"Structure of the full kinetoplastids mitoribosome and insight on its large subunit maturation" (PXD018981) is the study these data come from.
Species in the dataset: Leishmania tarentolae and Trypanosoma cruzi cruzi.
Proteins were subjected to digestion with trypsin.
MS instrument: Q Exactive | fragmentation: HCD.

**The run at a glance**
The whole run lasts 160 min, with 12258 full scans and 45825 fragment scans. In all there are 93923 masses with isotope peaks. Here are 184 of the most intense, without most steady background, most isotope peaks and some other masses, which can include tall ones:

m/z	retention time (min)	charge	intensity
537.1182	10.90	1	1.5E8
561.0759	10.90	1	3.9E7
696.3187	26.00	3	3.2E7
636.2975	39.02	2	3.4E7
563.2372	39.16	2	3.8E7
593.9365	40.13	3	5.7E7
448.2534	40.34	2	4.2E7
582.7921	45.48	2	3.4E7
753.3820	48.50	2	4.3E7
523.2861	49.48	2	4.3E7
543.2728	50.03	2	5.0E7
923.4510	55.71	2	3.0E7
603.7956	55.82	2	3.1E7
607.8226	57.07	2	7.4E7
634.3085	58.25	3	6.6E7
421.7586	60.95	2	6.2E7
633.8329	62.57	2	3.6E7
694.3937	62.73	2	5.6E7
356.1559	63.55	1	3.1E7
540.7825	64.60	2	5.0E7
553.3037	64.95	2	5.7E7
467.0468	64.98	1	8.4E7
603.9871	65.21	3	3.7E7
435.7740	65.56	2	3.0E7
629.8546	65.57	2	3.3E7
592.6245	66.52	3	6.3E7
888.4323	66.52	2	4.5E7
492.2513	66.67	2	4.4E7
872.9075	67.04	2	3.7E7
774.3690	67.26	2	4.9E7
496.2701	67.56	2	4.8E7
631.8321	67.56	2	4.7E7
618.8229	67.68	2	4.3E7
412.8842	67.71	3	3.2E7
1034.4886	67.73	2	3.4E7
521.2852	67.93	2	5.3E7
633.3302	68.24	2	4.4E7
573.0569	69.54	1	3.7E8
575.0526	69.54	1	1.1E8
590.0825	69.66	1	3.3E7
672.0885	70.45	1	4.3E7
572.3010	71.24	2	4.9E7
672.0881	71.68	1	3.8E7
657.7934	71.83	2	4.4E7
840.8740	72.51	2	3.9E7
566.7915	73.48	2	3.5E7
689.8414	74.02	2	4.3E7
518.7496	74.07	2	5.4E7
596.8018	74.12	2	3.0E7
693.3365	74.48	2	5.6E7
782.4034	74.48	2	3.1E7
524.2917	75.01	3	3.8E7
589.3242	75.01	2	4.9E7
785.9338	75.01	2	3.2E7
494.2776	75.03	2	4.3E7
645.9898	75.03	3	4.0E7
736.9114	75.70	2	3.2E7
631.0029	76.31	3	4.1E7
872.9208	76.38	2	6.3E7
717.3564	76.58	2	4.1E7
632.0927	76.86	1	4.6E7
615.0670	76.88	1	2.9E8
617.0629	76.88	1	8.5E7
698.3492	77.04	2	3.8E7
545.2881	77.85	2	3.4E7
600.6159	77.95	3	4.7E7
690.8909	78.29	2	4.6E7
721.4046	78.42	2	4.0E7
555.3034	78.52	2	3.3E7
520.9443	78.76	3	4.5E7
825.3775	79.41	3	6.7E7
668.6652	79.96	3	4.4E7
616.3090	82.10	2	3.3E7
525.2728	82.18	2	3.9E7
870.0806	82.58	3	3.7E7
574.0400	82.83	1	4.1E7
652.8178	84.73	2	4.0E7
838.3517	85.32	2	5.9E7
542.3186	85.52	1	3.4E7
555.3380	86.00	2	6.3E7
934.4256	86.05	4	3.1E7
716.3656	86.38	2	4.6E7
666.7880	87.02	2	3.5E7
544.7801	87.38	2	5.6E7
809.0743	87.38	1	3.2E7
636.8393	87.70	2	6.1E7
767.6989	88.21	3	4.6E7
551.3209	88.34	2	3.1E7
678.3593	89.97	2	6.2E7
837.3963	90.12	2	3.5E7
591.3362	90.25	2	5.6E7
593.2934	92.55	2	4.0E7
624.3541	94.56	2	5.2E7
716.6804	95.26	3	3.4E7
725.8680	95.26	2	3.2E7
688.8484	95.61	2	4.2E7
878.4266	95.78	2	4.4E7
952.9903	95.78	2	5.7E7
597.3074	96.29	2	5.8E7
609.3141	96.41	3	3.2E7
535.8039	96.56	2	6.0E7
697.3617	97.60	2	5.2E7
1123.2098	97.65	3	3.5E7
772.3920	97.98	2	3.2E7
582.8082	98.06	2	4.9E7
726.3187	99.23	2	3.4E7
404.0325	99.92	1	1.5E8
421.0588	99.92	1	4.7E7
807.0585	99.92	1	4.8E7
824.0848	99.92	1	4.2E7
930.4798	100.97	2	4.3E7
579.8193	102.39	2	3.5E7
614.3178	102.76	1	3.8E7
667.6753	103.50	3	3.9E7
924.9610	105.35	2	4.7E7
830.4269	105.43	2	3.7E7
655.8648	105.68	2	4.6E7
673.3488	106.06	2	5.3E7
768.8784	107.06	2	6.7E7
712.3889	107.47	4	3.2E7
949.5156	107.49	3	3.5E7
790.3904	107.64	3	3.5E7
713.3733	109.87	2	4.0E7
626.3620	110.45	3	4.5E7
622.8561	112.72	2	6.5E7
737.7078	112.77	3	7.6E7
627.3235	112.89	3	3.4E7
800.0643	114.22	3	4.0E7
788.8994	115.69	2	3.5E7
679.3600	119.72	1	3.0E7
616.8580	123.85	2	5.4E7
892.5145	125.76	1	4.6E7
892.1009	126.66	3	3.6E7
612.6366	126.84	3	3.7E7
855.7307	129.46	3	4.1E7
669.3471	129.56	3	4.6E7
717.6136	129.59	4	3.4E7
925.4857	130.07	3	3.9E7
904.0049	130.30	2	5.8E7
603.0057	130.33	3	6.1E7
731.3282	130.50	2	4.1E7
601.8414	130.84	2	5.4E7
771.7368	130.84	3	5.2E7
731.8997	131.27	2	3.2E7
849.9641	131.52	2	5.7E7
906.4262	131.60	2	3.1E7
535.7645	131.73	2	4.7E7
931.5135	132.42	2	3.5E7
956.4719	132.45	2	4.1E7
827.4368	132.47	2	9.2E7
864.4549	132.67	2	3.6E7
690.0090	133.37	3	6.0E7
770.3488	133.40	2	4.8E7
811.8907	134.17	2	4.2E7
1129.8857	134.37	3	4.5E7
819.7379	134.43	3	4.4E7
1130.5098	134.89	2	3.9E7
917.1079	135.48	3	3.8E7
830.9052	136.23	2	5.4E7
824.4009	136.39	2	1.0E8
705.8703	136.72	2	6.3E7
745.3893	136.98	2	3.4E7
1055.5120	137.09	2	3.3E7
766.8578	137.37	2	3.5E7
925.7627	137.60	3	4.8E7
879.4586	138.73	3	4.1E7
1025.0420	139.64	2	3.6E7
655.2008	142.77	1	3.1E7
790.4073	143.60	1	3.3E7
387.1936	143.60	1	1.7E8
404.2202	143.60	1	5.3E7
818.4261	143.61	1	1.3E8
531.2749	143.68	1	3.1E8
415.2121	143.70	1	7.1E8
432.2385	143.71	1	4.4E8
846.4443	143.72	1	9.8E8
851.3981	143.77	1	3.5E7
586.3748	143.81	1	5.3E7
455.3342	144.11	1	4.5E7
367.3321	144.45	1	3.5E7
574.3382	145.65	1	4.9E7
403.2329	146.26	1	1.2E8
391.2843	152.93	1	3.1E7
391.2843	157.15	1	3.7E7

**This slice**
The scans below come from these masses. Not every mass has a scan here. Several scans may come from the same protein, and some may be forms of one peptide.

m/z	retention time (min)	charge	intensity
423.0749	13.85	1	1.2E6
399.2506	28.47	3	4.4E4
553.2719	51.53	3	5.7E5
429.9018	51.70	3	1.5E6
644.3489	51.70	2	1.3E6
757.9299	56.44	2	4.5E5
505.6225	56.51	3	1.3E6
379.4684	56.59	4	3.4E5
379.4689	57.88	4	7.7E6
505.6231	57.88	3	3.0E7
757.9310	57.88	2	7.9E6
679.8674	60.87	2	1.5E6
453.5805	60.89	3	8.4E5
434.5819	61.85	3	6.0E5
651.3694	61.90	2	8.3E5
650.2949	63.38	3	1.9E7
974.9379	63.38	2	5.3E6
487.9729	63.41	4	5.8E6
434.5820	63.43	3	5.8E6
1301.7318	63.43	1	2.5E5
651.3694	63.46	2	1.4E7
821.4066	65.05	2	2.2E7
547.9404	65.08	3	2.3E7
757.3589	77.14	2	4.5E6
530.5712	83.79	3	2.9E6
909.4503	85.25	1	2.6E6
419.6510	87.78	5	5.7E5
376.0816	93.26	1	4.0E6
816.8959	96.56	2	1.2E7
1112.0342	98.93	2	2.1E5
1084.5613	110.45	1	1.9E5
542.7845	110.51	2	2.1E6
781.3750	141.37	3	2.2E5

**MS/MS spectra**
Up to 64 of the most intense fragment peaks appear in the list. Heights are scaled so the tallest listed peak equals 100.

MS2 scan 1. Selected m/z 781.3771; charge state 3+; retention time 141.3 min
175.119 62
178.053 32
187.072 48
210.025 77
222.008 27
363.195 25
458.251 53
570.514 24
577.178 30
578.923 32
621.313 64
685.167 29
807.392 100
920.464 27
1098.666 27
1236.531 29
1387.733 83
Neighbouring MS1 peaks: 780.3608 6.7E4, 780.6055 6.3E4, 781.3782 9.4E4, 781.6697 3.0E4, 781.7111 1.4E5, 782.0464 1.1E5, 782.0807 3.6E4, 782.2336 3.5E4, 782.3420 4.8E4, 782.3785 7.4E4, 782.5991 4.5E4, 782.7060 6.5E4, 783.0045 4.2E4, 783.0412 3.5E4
Matched peaks:
175.119 y1
187.072 b2
458.251 y3
621.313 y4
807.392 y5
1387.733 y10
Candidate peptides: {"DAIEEMEHPAIWLWYPWR": "probable"}
Protein: Uncharacterized protein (LtaPh_2005600, A0A640KEI6)

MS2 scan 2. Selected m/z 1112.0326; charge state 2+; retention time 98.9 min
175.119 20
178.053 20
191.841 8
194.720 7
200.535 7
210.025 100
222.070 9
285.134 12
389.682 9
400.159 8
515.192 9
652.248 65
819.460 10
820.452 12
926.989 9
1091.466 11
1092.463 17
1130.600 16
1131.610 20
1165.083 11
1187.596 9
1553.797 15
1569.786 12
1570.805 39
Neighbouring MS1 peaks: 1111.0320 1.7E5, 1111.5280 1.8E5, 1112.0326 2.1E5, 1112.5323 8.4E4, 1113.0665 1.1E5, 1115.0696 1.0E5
Matched peaks:
175.119 y1
285.134 b2
400.159 b3
515.192 int. FDHD
652.248 b5
819.460 y6
1091.466 b9
Candidate peptides: {"HFDHDPNLDVVDLNRFNR": "probable"}
Protein: Mitochondrial RNA binding protein 1 (C3747_69g186, A0A2V2WP55, Trypanosoma cruzi)

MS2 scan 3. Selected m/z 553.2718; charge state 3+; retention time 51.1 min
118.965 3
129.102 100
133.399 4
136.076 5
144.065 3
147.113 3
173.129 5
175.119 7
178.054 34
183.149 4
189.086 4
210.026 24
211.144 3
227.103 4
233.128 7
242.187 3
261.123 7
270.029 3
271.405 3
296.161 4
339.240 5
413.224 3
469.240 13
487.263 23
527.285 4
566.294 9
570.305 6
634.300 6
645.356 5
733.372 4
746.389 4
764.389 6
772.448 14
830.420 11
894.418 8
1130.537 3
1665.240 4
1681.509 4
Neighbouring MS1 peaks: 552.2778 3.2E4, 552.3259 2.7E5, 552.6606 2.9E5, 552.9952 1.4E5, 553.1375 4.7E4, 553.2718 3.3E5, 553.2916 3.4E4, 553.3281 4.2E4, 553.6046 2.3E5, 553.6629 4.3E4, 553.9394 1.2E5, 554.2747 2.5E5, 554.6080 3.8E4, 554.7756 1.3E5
Matched peaks:
136.076 Y immonium
175.119 y1
296.161 int. PPT
469.240 b4
487.263 y4
566.294 b5
634.300 y5
746.389 b7-H2O
764.389 b7
830.420 y7-CH4SO
894.418 y7
Candidate peptides: {"KNPEPPTPYM[Oxidation]PSQR": "probable"}
Protein: Uncharacterized protein (LtaPh_2005600, A0A640KEI6)

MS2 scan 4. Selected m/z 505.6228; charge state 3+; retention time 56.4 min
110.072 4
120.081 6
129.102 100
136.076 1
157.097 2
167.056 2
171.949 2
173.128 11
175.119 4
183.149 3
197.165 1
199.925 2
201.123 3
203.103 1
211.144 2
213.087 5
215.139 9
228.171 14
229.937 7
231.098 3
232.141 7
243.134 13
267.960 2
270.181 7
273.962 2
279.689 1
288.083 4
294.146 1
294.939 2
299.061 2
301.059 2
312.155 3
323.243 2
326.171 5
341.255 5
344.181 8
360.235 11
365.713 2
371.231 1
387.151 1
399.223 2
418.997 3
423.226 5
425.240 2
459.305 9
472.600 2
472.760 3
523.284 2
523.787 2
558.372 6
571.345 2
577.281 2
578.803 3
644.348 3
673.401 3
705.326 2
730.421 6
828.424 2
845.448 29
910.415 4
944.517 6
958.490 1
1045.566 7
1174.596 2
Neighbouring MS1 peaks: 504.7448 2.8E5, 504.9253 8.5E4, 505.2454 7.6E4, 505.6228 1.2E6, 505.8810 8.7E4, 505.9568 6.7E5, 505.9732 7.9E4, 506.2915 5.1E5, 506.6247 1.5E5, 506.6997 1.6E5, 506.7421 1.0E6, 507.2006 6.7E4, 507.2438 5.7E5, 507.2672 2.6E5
Matched peaks:
175.119 y1
211.144 b2-NH3
228.171 b2
232.141 y2
279.689 y5++
288.083 int. DGD
323.243 b3-H2O
326.171 int. IET-H2O
341.255 b3
344.181 int. IET
360.235 y3
365.713 y7++
371.231 int. KIE
387.151 int. VDGD
423.226 y8++
459.305 y4
472.600 y13+++
472.760 y9++
523.284 y10++
523.787 y10++ iso1
558.372 y5
571.345 b5
578.803 y11-H2O++
644.348 y12++
673.401 y6
730.421 y7
828.424 y8-NH3
845.448 y8
944.517 y9
1045.566 y10
1174.596 y11
Candidate peptides: {"VKIETVDGDVVKGR": "secure"}
Protein: Uncharacterized protein (LtaPh_2005600, A0A640KEI6)

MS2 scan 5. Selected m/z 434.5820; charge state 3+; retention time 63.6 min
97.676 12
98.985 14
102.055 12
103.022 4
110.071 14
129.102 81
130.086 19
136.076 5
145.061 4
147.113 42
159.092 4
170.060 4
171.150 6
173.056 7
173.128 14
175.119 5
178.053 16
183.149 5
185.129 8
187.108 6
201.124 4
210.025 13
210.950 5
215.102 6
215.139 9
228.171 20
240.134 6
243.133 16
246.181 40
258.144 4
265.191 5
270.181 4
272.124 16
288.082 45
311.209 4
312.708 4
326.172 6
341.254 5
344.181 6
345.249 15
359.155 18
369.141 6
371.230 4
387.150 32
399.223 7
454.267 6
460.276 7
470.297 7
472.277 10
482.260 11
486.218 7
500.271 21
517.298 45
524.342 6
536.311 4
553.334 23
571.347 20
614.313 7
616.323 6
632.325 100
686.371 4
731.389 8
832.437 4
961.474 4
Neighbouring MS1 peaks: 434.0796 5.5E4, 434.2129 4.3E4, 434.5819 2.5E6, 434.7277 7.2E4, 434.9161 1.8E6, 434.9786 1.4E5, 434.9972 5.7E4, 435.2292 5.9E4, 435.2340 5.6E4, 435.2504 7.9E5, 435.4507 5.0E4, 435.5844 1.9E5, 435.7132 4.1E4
Compared with scan 4, the neutral mass is about 213.12 Da lighter. The peaks in common include scan 4's b2, b3 and b5. Moved by the same mass, divided by the ion's charge: that scan's y3 to 147.113 (y1 here), y4 to 246.181 (y2 here), y5 to 345.249 (y3 here), y5++ to 173.128 (y3++ here), y6 to 460.276 (y4 here).
Matched peaks:
102.055 E immonium
129.102 y1-H2O
130.086 y1-NH3
145.061 int. DG-CO
147.113 y1
173.056 int. DG
173.128 y3++
187.108 int. VD-CO
201.124 int. TV
215.102 int. VD
215.139 int. IE-CO
228.171 b2
243.133 int. IE
246.181 y2
272.124 int. VDG
288.082 int. DGD
326.172 int. IET-H2O
341.254 b3
344.181 int. IET
345.249 y3
371.230 int. KIE
387.150 int. VDGD
460.276 y4
470.297 b4
472.277 int. KIET
500.271 y5-NH3
517.298 y5
553.334 b5-H2O
571.347 b5
614.313 y6-H2O
632.325 y6
731.389 y7
832.437 y8
961.474 y9
Candidate peptides: {"VKIETVDGDVVK": "secure"}
Protein: Uncharacterized protein (LtaPh_2005600, A0A640KEI6)

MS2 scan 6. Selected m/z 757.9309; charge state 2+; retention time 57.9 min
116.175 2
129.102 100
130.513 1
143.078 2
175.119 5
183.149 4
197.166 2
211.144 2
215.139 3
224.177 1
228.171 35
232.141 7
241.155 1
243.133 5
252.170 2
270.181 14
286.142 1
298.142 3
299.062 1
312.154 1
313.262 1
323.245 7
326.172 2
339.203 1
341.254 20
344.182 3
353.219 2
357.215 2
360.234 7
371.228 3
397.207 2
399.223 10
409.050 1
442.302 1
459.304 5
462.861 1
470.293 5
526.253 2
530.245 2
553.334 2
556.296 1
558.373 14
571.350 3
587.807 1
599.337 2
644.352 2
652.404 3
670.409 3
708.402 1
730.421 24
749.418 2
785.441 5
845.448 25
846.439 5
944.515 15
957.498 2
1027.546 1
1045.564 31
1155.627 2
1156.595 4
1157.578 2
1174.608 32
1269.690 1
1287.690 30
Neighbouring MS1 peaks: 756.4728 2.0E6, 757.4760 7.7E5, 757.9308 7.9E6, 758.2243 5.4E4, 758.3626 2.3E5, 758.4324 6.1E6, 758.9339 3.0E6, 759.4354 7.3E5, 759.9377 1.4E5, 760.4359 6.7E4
The same neutral mass as scan 4, in a different charge state. The peaks in common include scan 4's y4, y5, y7, y8, y9, y10, y11 and y12++.
Matched peaks:
175.119 y1
211.144 b2-NH3
215.139 int. IE-CO
228.171 b2
232.141 y2
243.133 int. IE
313.262 a3
323.245 b3-H2O
326.172 int. IET-H2O
341.254 b3
344.182 int. IET
353.219 int. KIE-H2O
360.234 y3
371.228 int. KIE
442.302 a4
459.304 y4
470.293 b4
553.334 b5-H2O
558.373 y5
571.350 b5
587.807 y11++
644.352 y12++
652.404 b6-H2O
670.409 b6
708.402 y13++
730.421 y7
749.418 precursor-NH3++
785.441 b7
845.448 y8
944.515 y9
957.498 b9
1027.546 y10-H2O
1045.564 y10
1155.627 b11
1156.595 y11-H2O
1157.578 y11-NH3
1174.608 y11
1269.690 y12-H2O
1287.690 y12
Candidate peptides: {"VKIETVDGDVVKGR": "secure"}
Protein: Uncharacterized protein (LtaPh_2005600, A0A640KEI6)

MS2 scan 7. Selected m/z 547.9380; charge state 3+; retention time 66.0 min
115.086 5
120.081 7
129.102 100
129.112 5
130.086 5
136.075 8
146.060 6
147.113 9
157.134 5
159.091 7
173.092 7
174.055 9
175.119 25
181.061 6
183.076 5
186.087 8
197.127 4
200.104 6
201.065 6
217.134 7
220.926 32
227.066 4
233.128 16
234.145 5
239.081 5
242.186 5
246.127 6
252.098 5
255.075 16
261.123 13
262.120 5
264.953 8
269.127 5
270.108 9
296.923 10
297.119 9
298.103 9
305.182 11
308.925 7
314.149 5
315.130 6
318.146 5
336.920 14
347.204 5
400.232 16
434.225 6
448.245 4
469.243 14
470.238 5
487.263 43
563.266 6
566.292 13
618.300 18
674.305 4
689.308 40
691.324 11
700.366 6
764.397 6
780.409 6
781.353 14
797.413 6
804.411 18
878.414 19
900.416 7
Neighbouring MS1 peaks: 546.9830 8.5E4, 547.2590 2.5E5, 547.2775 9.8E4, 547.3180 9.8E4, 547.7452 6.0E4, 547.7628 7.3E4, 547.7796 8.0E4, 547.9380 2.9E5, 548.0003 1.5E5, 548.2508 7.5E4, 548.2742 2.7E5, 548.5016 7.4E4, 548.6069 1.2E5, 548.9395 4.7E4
Against scan 3, this peptide measures about 16.00 Da lighter. Shared peaks include that scan's b4, b5, b7, y1 and y4. Shifted by that mass: that scan's y5 to 618.300, y7 to 878.414.
Matched peaks:
129.112 R immonium
136.075 Y immonium
175.119 y1
469.243 b4
470.238 y4-NH3
487.263 y4
566.292 b5
618.300 y5
691.324 y12-H2O++
764.397 b7
781.353 y6
878.414 y7
Candidate peptides: {"KNPEPPTPYMPSQR": "secure"}
Protein: Uncharacterized protein (LtaPh_2005600, A0A640KEI6)

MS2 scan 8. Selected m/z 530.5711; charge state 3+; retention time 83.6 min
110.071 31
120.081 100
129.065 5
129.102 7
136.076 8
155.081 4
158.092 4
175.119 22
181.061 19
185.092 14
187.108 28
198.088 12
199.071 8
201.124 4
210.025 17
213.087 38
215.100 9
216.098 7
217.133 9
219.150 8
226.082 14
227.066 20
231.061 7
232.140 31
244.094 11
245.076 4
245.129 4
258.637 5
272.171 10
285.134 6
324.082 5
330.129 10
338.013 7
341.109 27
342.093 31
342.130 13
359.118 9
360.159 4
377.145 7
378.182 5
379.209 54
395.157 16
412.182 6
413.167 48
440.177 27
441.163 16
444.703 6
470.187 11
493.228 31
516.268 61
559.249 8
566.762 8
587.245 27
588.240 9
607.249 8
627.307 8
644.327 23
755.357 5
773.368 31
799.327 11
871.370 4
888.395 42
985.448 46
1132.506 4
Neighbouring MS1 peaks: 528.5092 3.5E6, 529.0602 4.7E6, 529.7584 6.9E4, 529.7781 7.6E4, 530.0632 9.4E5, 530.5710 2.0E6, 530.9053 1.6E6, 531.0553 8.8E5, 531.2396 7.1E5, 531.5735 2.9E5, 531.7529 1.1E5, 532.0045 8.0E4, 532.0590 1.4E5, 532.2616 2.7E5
Matched peaks: no assignments
Candidate peptides: unknown

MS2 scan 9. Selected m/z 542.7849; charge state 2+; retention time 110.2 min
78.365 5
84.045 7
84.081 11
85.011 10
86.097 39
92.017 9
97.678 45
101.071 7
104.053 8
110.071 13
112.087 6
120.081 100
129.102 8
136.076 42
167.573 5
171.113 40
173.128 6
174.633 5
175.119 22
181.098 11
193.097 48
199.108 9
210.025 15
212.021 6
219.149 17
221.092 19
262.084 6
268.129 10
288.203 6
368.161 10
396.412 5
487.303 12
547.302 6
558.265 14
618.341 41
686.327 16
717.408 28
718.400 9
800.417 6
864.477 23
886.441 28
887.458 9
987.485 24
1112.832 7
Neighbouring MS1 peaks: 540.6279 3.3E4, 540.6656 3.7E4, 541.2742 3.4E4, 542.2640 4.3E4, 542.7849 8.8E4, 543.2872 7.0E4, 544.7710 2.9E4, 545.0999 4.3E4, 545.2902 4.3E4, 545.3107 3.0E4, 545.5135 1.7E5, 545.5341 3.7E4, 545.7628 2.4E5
Matched peaks:
84.045 Q-NH3 immonium
86.097 L/I immonium
101.071 Q immonium
104.053 M immonium
112.087 R-NH3 immonium
120.081 F immonium
136.076 Y immonium
175.119 y1
193.097 a2
221.092 b2
288.203 y2
368.161 b3
487.303 y4
618.341 y5
717.408 y6
864.477 y7
Candidate peptides: {"GYFVMQALR": "secure"}
Protein: Uncharacterized protein (LtaPh_3538400, A0A640KV72)

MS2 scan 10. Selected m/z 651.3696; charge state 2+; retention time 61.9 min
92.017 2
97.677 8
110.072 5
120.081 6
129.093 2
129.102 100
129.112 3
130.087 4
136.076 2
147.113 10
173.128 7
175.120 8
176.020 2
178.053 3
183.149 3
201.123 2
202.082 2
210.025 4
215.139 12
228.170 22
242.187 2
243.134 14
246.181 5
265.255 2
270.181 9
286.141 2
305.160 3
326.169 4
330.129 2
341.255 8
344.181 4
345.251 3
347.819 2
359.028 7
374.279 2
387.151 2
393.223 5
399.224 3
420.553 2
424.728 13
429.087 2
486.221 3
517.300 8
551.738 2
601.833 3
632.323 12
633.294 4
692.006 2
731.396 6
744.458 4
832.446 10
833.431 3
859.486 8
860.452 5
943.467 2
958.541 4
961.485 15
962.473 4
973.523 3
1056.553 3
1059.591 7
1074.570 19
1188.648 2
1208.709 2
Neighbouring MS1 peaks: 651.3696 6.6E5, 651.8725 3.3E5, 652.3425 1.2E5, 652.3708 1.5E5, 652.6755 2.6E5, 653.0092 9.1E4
Same neutral mass as scan 5, in a different charge state, but 2 min earlier. The peaks in common include scan 5's y1, y2, y3, y5, y6, y7, y8 and y9.
Matched peaks:
129.102 y1-H2O
130.087 y1-NH3
147.113 y1
228.170 b2
246.181 y2
326.169 int. IET-H2O
341.255 b3
344.181 int. IET
345.251 y3
387.151 int. VDGD
393.223 b7++
517.300 y5
601.833 y11++
632.323 y6
731.396 y7
832.446 y8
943.467 y9-H2O
961.485 y9
1056.553 b10
1074.570 y10
Candidate peptides: {"VKIETVDGDVVK": "secure"}
Protein: Uncharacterized protein (LtaPh_2005600, A0A640KEI6)

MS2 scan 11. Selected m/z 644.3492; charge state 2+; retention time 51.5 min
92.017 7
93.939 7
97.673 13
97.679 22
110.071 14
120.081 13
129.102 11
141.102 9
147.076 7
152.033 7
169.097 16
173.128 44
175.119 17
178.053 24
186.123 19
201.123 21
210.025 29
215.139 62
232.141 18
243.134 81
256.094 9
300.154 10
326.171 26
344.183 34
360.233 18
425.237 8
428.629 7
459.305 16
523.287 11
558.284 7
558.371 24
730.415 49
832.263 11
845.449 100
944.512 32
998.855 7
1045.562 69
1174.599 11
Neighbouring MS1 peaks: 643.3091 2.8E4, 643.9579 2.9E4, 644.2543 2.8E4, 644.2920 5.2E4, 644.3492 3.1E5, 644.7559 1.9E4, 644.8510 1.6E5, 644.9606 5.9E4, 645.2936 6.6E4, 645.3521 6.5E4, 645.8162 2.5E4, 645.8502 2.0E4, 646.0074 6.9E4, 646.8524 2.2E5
Compared with scan 4, this peptide measures about 227.16 Da lighter. Shared peaks include scan 4's y4, y5, y7, y8, y9, y10, y10++ and y11. Moved by the same mass: that scan's b5 to 344.183 (b3 here).
Matched peaks:
173.128 int. TV-CO
175.119 y1
186.123 int. KG
201.123 int. TV
215.139 a2
232.141 y2
243.134 b2
326.171 b3-H2O
344.183 b3
360.233 y3
425.237 b4-H2O
459.305 y4
523.287 y10++
558.284 b5
558.371 y5
730.415 y7
845.449 y8
944.512 y9
1045.562 y10
1174.599 y11
Candidate peptides: {"IETVDGDVVKGR": "secure"}
Protein: Uncharacterized protein (LtaPh_2005600, A0A640KEI6)

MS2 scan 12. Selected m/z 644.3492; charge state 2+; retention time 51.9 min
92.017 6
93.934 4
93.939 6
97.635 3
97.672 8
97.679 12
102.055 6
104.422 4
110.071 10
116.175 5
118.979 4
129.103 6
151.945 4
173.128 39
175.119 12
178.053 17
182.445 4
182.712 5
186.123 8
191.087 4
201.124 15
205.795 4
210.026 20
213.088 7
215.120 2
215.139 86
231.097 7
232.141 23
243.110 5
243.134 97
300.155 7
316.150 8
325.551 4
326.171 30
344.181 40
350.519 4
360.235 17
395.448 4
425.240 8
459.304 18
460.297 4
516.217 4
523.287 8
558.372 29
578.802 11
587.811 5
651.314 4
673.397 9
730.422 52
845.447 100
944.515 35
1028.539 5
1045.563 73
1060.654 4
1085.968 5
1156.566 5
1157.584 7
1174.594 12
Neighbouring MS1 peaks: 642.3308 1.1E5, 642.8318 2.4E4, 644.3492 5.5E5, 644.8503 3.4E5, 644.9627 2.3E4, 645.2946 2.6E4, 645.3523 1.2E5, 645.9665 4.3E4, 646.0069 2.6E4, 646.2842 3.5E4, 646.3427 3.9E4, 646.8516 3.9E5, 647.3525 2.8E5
Same precursor as scan 11 and at about the same time. The peaks in common include that scan's y4, y5, y7, y8, y9, y10, y10++ and y11.
Matched peaks:
102.055 E immonium
173.128 int. TV-CO
175.119 y1
186.123 int. KG
201.124 int. TV
213.088 int. ET-H2O
215.139 a2
231.097 int. ET
232.141 y2
243.134 b2
316.150 int. TVD
326.171 b3-H2O
344.181 b3
360.235 y3
425.240 b4-H2O
459.304 y4
523.287 y10++
558.372 y5
578.802 y11-H2O++
587.811 y11++
673.397 y6
730.422 y7
845.447 y8
944.515 y9
1028.539 y10-NH3
1045.563 y10
1157.584 y11-NH3
1174.594 y11
Candidate peptides: {"IETVDGDVVKGR": "secure"}
Protein: Uncharacterized protein (LtaPh_2005600, A0A640KEI6)

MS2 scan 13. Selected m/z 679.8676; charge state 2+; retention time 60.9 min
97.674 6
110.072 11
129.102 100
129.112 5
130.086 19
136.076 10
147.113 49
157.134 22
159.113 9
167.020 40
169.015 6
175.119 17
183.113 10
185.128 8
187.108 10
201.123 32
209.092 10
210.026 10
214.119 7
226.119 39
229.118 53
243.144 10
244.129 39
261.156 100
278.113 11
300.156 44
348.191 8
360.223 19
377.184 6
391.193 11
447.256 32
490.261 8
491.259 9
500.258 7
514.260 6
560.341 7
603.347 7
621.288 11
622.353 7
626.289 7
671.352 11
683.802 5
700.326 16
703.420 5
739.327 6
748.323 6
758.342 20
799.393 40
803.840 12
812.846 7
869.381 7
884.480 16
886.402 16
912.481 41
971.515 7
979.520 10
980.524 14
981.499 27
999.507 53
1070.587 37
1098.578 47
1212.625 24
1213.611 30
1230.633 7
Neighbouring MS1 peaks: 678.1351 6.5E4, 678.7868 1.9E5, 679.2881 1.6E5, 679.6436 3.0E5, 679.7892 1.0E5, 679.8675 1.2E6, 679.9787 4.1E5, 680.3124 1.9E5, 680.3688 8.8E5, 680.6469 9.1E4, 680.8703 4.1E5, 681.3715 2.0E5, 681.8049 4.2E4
Matched peaks:
129.102 y1-H2O
129.112 R immonium
130.086 y1-NH3
147.113 y1
159.113 int. SV-CO
187.108 int. SV
201.123 a2
214.119 int. VN
229.118 b2
243.144 y2-H2O
244.129 y2-NH3
261.156 y2
360.223 y3
391.193 b7-H2O++
447.256 y4
491.259 b9-H2O++
500.258 b9++
514.260 b4
560.341 y5
622.353 y11++
671.352 precursor-NH3++
700.326 b6
799.393 b7
884.480 a8
912.481 b8
971.515 a9
981.499 b9-H2O
999.507 b9
1070.587 a10
1098.578 b10
1212.625 b11
Candidate peptides: {"DIERGEVISVNK": "secure"}
Protein: Uncharacterized protein (LtaPh_3538400, A0A640KV72)

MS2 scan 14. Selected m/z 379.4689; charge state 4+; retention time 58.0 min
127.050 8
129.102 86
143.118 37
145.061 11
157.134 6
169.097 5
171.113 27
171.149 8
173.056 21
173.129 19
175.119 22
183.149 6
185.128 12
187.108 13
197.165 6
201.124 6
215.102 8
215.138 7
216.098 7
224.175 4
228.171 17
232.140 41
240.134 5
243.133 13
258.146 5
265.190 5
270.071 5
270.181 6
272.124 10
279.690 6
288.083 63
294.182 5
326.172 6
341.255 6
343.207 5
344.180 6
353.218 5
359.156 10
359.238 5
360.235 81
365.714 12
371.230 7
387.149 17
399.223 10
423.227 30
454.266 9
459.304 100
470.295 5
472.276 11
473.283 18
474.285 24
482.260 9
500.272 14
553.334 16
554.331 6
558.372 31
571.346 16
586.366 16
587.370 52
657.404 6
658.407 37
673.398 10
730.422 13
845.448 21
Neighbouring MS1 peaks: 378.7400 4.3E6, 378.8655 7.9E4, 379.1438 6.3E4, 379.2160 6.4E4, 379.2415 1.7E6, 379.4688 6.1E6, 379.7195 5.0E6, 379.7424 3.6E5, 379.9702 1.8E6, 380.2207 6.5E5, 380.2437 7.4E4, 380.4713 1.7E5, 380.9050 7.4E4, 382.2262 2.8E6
Same neutral mass as scan 4, at another charge, but 2 min later. Shared peaks include scan 4's y4, y5, y5++, y6, y7, y7++, y8 and y8++.
Matched peaks:
175.119 y1
228.171 b2
232.140 y2
272.124 int. VDG
279.690 y5++
288.083 int. DGD
326.172 int. IET-H2O
341.255 b3
343.207 y3-NH3
344.180 int. IET
353.218 int. KIE-H2O
360.235 y3
365.714 y7++
371.230 int. KIE
387.149 int. VDGD
423.227 y8++
459.304 y4
470.295 b4
472.276 int. KIET
553.334 b5-H2O
558.372 y5
571.346 b5
673.398 y6
730.422 y7
845.448 y8
Candidate peptides: {"VKIETVDGDVVKGR": "secure"}
Protein: Uncharacterized protein (LtaPh_2005600, A0A640KEI6)

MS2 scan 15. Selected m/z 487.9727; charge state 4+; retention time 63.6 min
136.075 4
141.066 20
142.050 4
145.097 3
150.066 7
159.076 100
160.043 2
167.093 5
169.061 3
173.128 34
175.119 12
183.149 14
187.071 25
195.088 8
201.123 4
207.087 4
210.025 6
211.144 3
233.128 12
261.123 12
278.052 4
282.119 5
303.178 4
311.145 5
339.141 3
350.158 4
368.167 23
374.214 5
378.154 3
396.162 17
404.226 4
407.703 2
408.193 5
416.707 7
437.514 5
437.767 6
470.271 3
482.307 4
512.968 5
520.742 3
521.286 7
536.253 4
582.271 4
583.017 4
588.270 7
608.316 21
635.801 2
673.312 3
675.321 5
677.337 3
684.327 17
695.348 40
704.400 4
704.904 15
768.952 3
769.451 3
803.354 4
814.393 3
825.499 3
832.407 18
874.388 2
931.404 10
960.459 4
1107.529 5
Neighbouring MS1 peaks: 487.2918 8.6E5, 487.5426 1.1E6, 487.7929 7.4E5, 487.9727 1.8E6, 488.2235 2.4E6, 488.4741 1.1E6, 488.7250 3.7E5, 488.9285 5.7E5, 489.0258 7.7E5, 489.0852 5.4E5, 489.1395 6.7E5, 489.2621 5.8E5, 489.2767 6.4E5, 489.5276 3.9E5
Matched peaks:
136.075 Y immonium
159.076 a2
167.093 int. GH-CO
169.061 b2-H2O
175.119 y1
187.071 b2
195.088 int. GH
233.128 int. PY-CO
261.123 int. PY
282.119 int. SGH
303.178 y2
339.141 int. GSGH
374.214 y3
407.703 y7-H2O++
408.193 y7-NH3++
416.707 y7++
521.286 y4
536.253 int. PYFQ
588.270 y16+++
608.316 y5
635.801 y10++
673.312 int. PYFQH
675.321 y11-H2O++
677.337 y6-H2O
684.327 y11++
695.348 y6
814.393 y7-H2O
832.407 y7
960.459 y8
1107.529 y9
Candidate peptides: {"DAGGSGHPYFQHSSFAQR": "secure"}
Protein: Uncharacterized protein (LtaPh_3538400, A0A640KV72)

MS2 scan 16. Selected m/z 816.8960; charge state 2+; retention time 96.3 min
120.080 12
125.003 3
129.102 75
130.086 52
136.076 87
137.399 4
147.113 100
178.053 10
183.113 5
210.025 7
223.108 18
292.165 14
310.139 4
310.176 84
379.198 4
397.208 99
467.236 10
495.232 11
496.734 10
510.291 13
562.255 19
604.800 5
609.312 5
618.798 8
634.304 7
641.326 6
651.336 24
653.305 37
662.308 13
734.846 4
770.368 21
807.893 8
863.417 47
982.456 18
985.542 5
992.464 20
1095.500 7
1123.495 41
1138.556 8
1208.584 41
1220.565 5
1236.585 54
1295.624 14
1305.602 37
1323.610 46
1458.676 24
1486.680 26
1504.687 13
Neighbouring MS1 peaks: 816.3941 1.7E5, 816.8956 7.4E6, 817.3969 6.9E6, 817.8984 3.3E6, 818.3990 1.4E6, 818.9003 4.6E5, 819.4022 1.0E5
Matched peaks: no assignments
Candidate peptides: unidentified

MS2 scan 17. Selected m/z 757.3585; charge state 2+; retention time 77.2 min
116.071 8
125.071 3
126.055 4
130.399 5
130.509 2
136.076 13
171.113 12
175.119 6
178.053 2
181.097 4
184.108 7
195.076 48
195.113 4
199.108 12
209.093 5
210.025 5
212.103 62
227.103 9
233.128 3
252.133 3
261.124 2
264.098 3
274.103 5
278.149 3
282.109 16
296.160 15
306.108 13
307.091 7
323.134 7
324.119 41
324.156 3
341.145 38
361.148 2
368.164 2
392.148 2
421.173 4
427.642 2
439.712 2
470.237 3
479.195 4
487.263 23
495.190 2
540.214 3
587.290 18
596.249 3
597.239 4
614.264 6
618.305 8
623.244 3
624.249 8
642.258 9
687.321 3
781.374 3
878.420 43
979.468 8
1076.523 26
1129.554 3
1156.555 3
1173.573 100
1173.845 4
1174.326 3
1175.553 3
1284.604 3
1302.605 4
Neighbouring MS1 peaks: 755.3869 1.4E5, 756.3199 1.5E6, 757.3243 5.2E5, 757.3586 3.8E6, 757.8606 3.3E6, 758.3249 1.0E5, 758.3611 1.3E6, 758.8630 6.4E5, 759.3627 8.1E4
Against scan 7, the neutral mass is about 128.09 Da lighter. The peaks in common include that scan's y1, y4, y5 and y7. Shifted by that mass: that scan's b4 to 341.145 (b3 here).
Matched peaks:
136.076 Y immonium
171.113 int. PT-CO
175.119 y1
181.097 int. PT-H2O
184.108 a2
195.076 b2-NH3
195.113 int. PP
199.108 int. PT
209.093 int. PE-H2O
212.103 b2
227.103 int. PE
233.128 int. PY-CO
261.124 int. PY
278.149 int. PPT-H2O
296.160 int. PPT
323.134 b3-H2O
324.119 b3-NH3
324.156 int. PEP
341.145 b3
421.173 b4-NH3
439.712 y7++
470.237 y4-NH3
479.195 int. YMPS
487.263 y4
587.290 y10++
618.305 y5
687.321 int. PPTPYM
781.374 y6
878.420 y7
979.468 y8
1076.523 y9
1156.555 y10-NH3
1173.573 y10
1284.604 y11-H2O
1302.605 y11
Candidate peptides: {"NPEPPTPYMPSQR": "secure"}
Protein: Uncharacterized protein (LtaPh_2005600, A0A640KEI6)

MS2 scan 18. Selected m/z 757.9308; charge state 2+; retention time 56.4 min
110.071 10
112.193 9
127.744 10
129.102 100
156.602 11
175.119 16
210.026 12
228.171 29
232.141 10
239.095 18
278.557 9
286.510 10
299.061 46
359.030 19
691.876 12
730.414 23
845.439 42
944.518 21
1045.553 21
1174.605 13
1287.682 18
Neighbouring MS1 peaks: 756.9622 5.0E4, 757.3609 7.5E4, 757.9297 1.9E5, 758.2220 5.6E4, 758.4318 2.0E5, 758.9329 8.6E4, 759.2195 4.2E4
The same precursor as scan 6, but 2 min earlier. The peaks in common include scan 6's y1, y2, y7, y8, y9, y10, y11 and y12.
Matched peaks:
175.119 y1
228.171 b2
232.141 y2
730.414 y7
845.439 y8
944.518 y9
1045.553 y10
1174.605 y11
1287.682 y12
Candidate peptides: {"VKIETVDGDVVKGR": "secure"}
Protein: Uncharacterized protein (LtaPh_2005600, A0A640KEI6)

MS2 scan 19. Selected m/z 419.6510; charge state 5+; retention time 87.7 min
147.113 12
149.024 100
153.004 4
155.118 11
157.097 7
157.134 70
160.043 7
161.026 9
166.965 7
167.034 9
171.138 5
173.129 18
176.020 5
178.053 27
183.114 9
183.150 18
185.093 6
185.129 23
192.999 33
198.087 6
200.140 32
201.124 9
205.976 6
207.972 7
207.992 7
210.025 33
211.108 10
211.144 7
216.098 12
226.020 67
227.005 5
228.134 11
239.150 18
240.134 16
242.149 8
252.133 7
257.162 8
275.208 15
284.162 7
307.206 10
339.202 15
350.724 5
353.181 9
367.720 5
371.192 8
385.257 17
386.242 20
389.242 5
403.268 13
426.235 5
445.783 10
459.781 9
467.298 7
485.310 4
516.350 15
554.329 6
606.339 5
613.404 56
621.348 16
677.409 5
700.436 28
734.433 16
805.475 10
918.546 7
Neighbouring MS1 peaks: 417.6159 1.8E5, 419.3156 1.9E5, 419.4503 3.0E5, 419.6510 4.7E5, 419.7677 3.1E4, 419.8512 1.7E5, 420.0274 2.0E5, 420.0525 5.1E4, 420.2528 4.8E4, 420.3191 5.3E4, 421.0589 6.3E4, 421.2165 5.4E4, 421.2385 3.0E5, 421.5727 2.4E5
Matched peaks:
147.113 y1
157.134 a2
185.129 b2
242.149 int. GAI
275.208 y2
307.206 y5++
339.202 int. PIQ
350.724 y6++
367.720 b7++
385.257 y3-H2O
386.242 y3-NH3
403.268 y3
426.235 int. SPIQ
459.781 b9++
467.298 int. PIQK
516.350 y4
613.404 y5
677.409 b6
700.436 y6
734.433 b7
805.475 b8
918.546 b9
Candidate peptides: {"ALKNIHGAIFTNLSPIQKK with an M+1 precursor": "secure"}
Protein: Uncharacterized protein (LtaPh_2005600, A0A640KEI6)

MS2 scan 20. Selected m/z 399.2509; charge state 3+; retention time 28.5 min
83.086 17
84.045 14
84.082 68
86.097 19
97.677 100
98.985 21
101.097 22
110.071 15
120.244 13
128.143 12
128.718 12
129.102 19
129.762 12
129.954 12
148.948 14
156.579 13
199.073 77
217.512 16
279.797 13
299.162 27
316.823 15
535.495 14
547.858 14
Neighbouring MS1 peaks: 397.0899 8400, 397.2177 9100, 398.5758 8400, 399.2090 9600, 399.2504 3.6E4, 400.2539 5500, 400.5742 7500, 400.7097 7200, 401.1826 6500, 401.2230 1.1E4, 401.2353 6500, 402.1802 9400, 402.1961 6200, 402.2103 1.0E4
Matched peaks:
84.082 K-NH3 immonium
86.097 L/I immonium
Candidate peptides: {"KILPIIDDLR": "uncertain"}
Protein: Dynein heavy chain, putative (LtaPh_2316000, A0A640KGY0), if the peptide is right

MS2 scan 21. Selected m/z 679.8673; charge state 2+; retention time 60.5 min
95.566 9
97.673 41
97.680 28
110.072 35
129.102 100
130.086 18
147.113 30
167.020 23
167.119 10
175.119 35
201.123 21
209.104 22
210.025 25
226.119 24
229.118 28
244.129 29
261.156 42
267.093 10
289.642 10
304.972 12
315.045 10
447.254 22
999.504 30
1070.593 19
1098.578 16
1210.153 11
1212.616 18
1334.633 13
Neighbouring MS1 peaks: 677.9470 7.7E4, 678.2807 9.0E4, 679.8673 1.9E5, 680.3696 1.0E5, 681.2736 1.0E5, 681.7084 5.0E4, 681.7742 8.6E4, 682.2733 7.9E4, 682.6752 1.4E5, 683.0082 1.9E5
Same precursor as scan 13 and at about the same time. The peaks in common include that scan's b2, b9, b10, b11, y1, y2 and y4.
Matched peaks:
129.102 y1-H2O
130.086 y1-NH3
147.113 y1
201.123 a2
229.118 b2
244.129 y2-NH3
261.156 y2
447.254 y4
999.504 b9
1098.578 b10
1212.616 b11
Candidate peptides: {"DIERGEVISVNK": "probable"}
Protein: Uncharacterized protein (LtaPh_3538400, A0A640KV72)

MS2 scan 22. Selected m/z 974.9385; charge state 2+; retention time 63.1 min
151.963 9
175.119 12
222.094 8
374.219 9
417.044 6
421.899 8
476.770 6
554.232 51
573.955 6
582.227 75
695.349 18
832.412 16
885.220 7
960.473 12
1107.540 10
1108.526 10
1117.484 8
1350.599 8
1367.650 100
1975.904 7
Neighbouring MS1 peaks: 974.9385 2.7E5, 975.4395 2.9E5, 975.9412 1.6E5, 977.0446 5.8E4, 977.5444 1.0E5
The same neutral mass as scan 15, at another charge and at about the same time. Shared peaks include that scan's y1, y3, y6, y7, y8 and y9.
Matched peaks:
175.119 y1
374.219 y3
554.232 a7
582.227 b7
695.349 y6
832.412 y7
960.473 y8
1107.540 y9
1117.484 b11
1350.599 y11-NH3
1367.650 y11
Candidate peptides: {"DAGGSGHPYFQHSSFAQR": "probable"}
Protein: Uncharacterized protein (LtaPh_3538400, A0A640KV72)

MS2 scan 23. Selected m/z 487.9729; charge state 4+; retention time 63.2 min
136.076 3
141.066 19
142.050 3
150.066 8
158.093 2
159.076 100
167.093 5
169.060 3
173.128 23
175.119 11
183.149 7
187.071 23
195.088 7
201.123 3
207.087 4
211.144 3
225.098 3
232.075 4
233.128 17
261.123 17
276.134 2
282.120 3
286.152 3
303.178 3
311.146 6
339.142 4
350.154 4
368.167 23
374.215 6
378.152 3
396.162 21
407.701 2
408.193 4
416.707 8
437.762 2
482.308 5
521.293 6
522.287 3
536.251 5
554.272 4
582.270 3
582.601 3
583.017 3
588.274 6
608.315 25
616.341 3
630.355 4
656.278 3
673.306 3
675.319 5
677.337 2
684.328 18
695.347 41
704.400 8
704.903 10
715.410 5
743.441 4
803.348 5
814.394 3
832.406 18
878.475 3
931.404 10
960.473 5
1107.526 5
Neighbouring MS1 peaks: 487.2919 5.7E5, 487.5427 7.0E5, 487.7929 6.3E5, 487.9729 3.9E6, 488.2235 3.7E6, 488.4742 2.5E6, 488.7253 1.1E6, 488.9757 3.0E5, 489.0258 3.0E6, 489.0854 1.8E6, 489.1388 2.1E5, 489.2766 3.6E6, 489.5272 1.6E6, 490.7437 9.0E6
Same neutral mass as scan 22, in a different charge state and at about the same time. Shared peaks include scan 22's y1, y3, y6, y7, y8 and y9.
Matched peaks:
136.076 Y immonium
158.093 y1-NH3
159.076 a2
167.093 int. GH-CO
169.060 b2-H2O
175.119 y1
187.071 b2
195.088 int. GH
207.087 int. HS-H2O
225.098 int. HS
233.128 int. PY-CO
261.123 int. PY
276.134 int. FQ
282.120 int. SGH
286.152 y2-NH3
303.178 y2
339.142 int. GSGH
374.215 y3
407.701 y7-H2O++
408.193 y7-NH3++
416.707 y7++
536.251 int. PYFQ
554.272 y9++
588.274 y16+++
608.315 y5
673.306 int. PYFQH
675.319 y11-H2O++
677.337 y6-H2O
684.328 y11++
695.347 y6
814.394 y7-H2O
832.406 y7
960.473 y8
1107.526 y9
Candidate peptides: {"DAGGSGHPYFQHSSFAQR": "secure"}
Protein: Uncharacterized protein (LtaPh_3538400, A0A640KV72)

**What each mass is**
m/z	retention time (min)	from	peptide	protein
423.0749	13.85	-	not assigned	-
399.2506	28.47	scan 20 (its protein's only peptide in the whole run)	KILPIIDDLR (uncertain)	Dynein heavy chain, putative (A0A640KGY0), if the peptide is right (rests on one peptide)
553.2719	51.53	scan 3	KNPEPPTPYM[Oxidation]PSQR	Uncharacterized protein (A0A640KEI6)
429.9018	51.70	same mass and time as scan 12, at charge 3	IETVDGDVVKGR	Uncharacterized protein (A0A640KEI6)
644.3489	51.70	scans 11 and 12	IETVDGDVVKGR	Uncharacterized protein (A0A640KEI6)
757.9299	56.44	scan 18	VKIETVDGDVVKGR	Uncharacterized protein (A0A640KEI6)
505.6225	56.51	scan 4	VKIETVDGDVVKGR	Uncharacterized protein (A0A640KEI6)
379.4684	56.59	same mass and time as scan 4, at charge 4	VKIETVDGDVVKGR	Uncharacterized protein (A0A640KEI6)
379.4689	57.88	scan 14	VKIETVDGDVVKGR	Uncharacterized protein (A0A640KEI6)
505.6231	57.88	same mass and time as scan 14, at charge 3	VKIETVDGDVVKGR	Uncharacterized protein (A0A640KEI6)
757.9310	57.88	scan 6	VKIETVDGDVVKGR	Uncharacterized protein (A0A640KEI6)
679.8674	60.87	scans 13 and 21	DIERGEVISVNK	Uncharacterized protein (A0A640KV72)
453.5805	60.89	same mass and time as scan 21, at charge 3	DIERGEVISVNK	Uncharacterized protein (A0A640KV72)
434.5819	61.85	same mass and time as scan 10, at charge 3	VKIETVDGDVVK	Uncharacterized protein (A0A640KEI6)
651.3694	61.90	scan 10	VKIETVDGDVVK	Uncharacterized protein (A0A640KEI6)
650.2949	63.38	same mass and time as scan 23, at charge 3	DAGGSGHPYFQHSSFAQR	Uncharacterized protein (A0A640KV72)
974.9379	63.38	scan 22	DAGGSGHPYFQHSSFAQR	Uncharacterized protein (A0A640KV72)
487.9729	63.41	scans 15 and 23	DAGGSGHPYFQHSSFAQR	Uncharacterized protein (A0A640KV72)
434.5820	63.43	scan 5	VKIETVDGDVVK	Uncharacterized protein (A0A640KEI6)
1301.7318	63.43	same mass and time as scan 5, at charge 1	VKIETVDGDVVK	Uncharacterized protein (A0A640KEI6)
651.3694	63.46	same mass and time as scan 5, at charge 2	VKIETVDGDVVK	Uncharacterized protein (A0A640KEI6)
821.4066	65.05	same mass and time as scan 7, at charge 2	KNPEPPTPYMPSQR	Uncharacterized protein (A0A640KEI6)
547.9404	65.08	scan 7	KNPEPPTPYMPSQR	Uncharacterized protein (A0A640KEI6)
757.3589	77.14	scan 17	NPEPPTPYMPSQR	Uncharacterized protein (A0A640KEI6)
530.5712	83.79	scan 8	not assigned	-
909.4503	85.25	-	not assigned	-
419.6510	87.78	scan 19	ALKNIHGAIFTNLSPIQKK with an M+1 precursor	Uncharacterized protein (A0A640KEI6)
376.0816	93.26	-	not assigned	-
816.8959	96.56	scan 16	not assigned	-
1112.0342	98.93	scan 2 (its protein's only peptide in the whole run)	HFDHDPNLDVVDLNRFNR	Mitochondrial RNA binding protein 1 (A0A2V2WP55) (rests on one peptide)
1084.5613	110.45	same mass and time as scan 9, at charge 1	GYFVMQALR	Uncharacterized protein (A0A640KV72)
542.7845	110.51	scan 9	GYFVMQALR	Uncharacterized protein (A0A640KV72)
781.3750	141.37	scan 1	DAIEEMEHPAIWLWYPWR	Uncharacterized protein (A0A640KEI6)

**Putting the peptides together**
- Scans 1, 3, 4, 5, 6, 7, 10, 11, 12, 14, 17, 18 and 19: 7 peptides of Uncharacterized protein (LtaPh_2005600, A0A640KEI6). These scans cover residues 37-50 and 63-113 of its 429 residues.
- Scans 9, 13, 15, 21, 22 and 23: 3 peptides of Uncharacterized protein (LtaPh_3538400, A0A640KV72). These scans cover residues 181-198 and 247-267 of its 316 residues.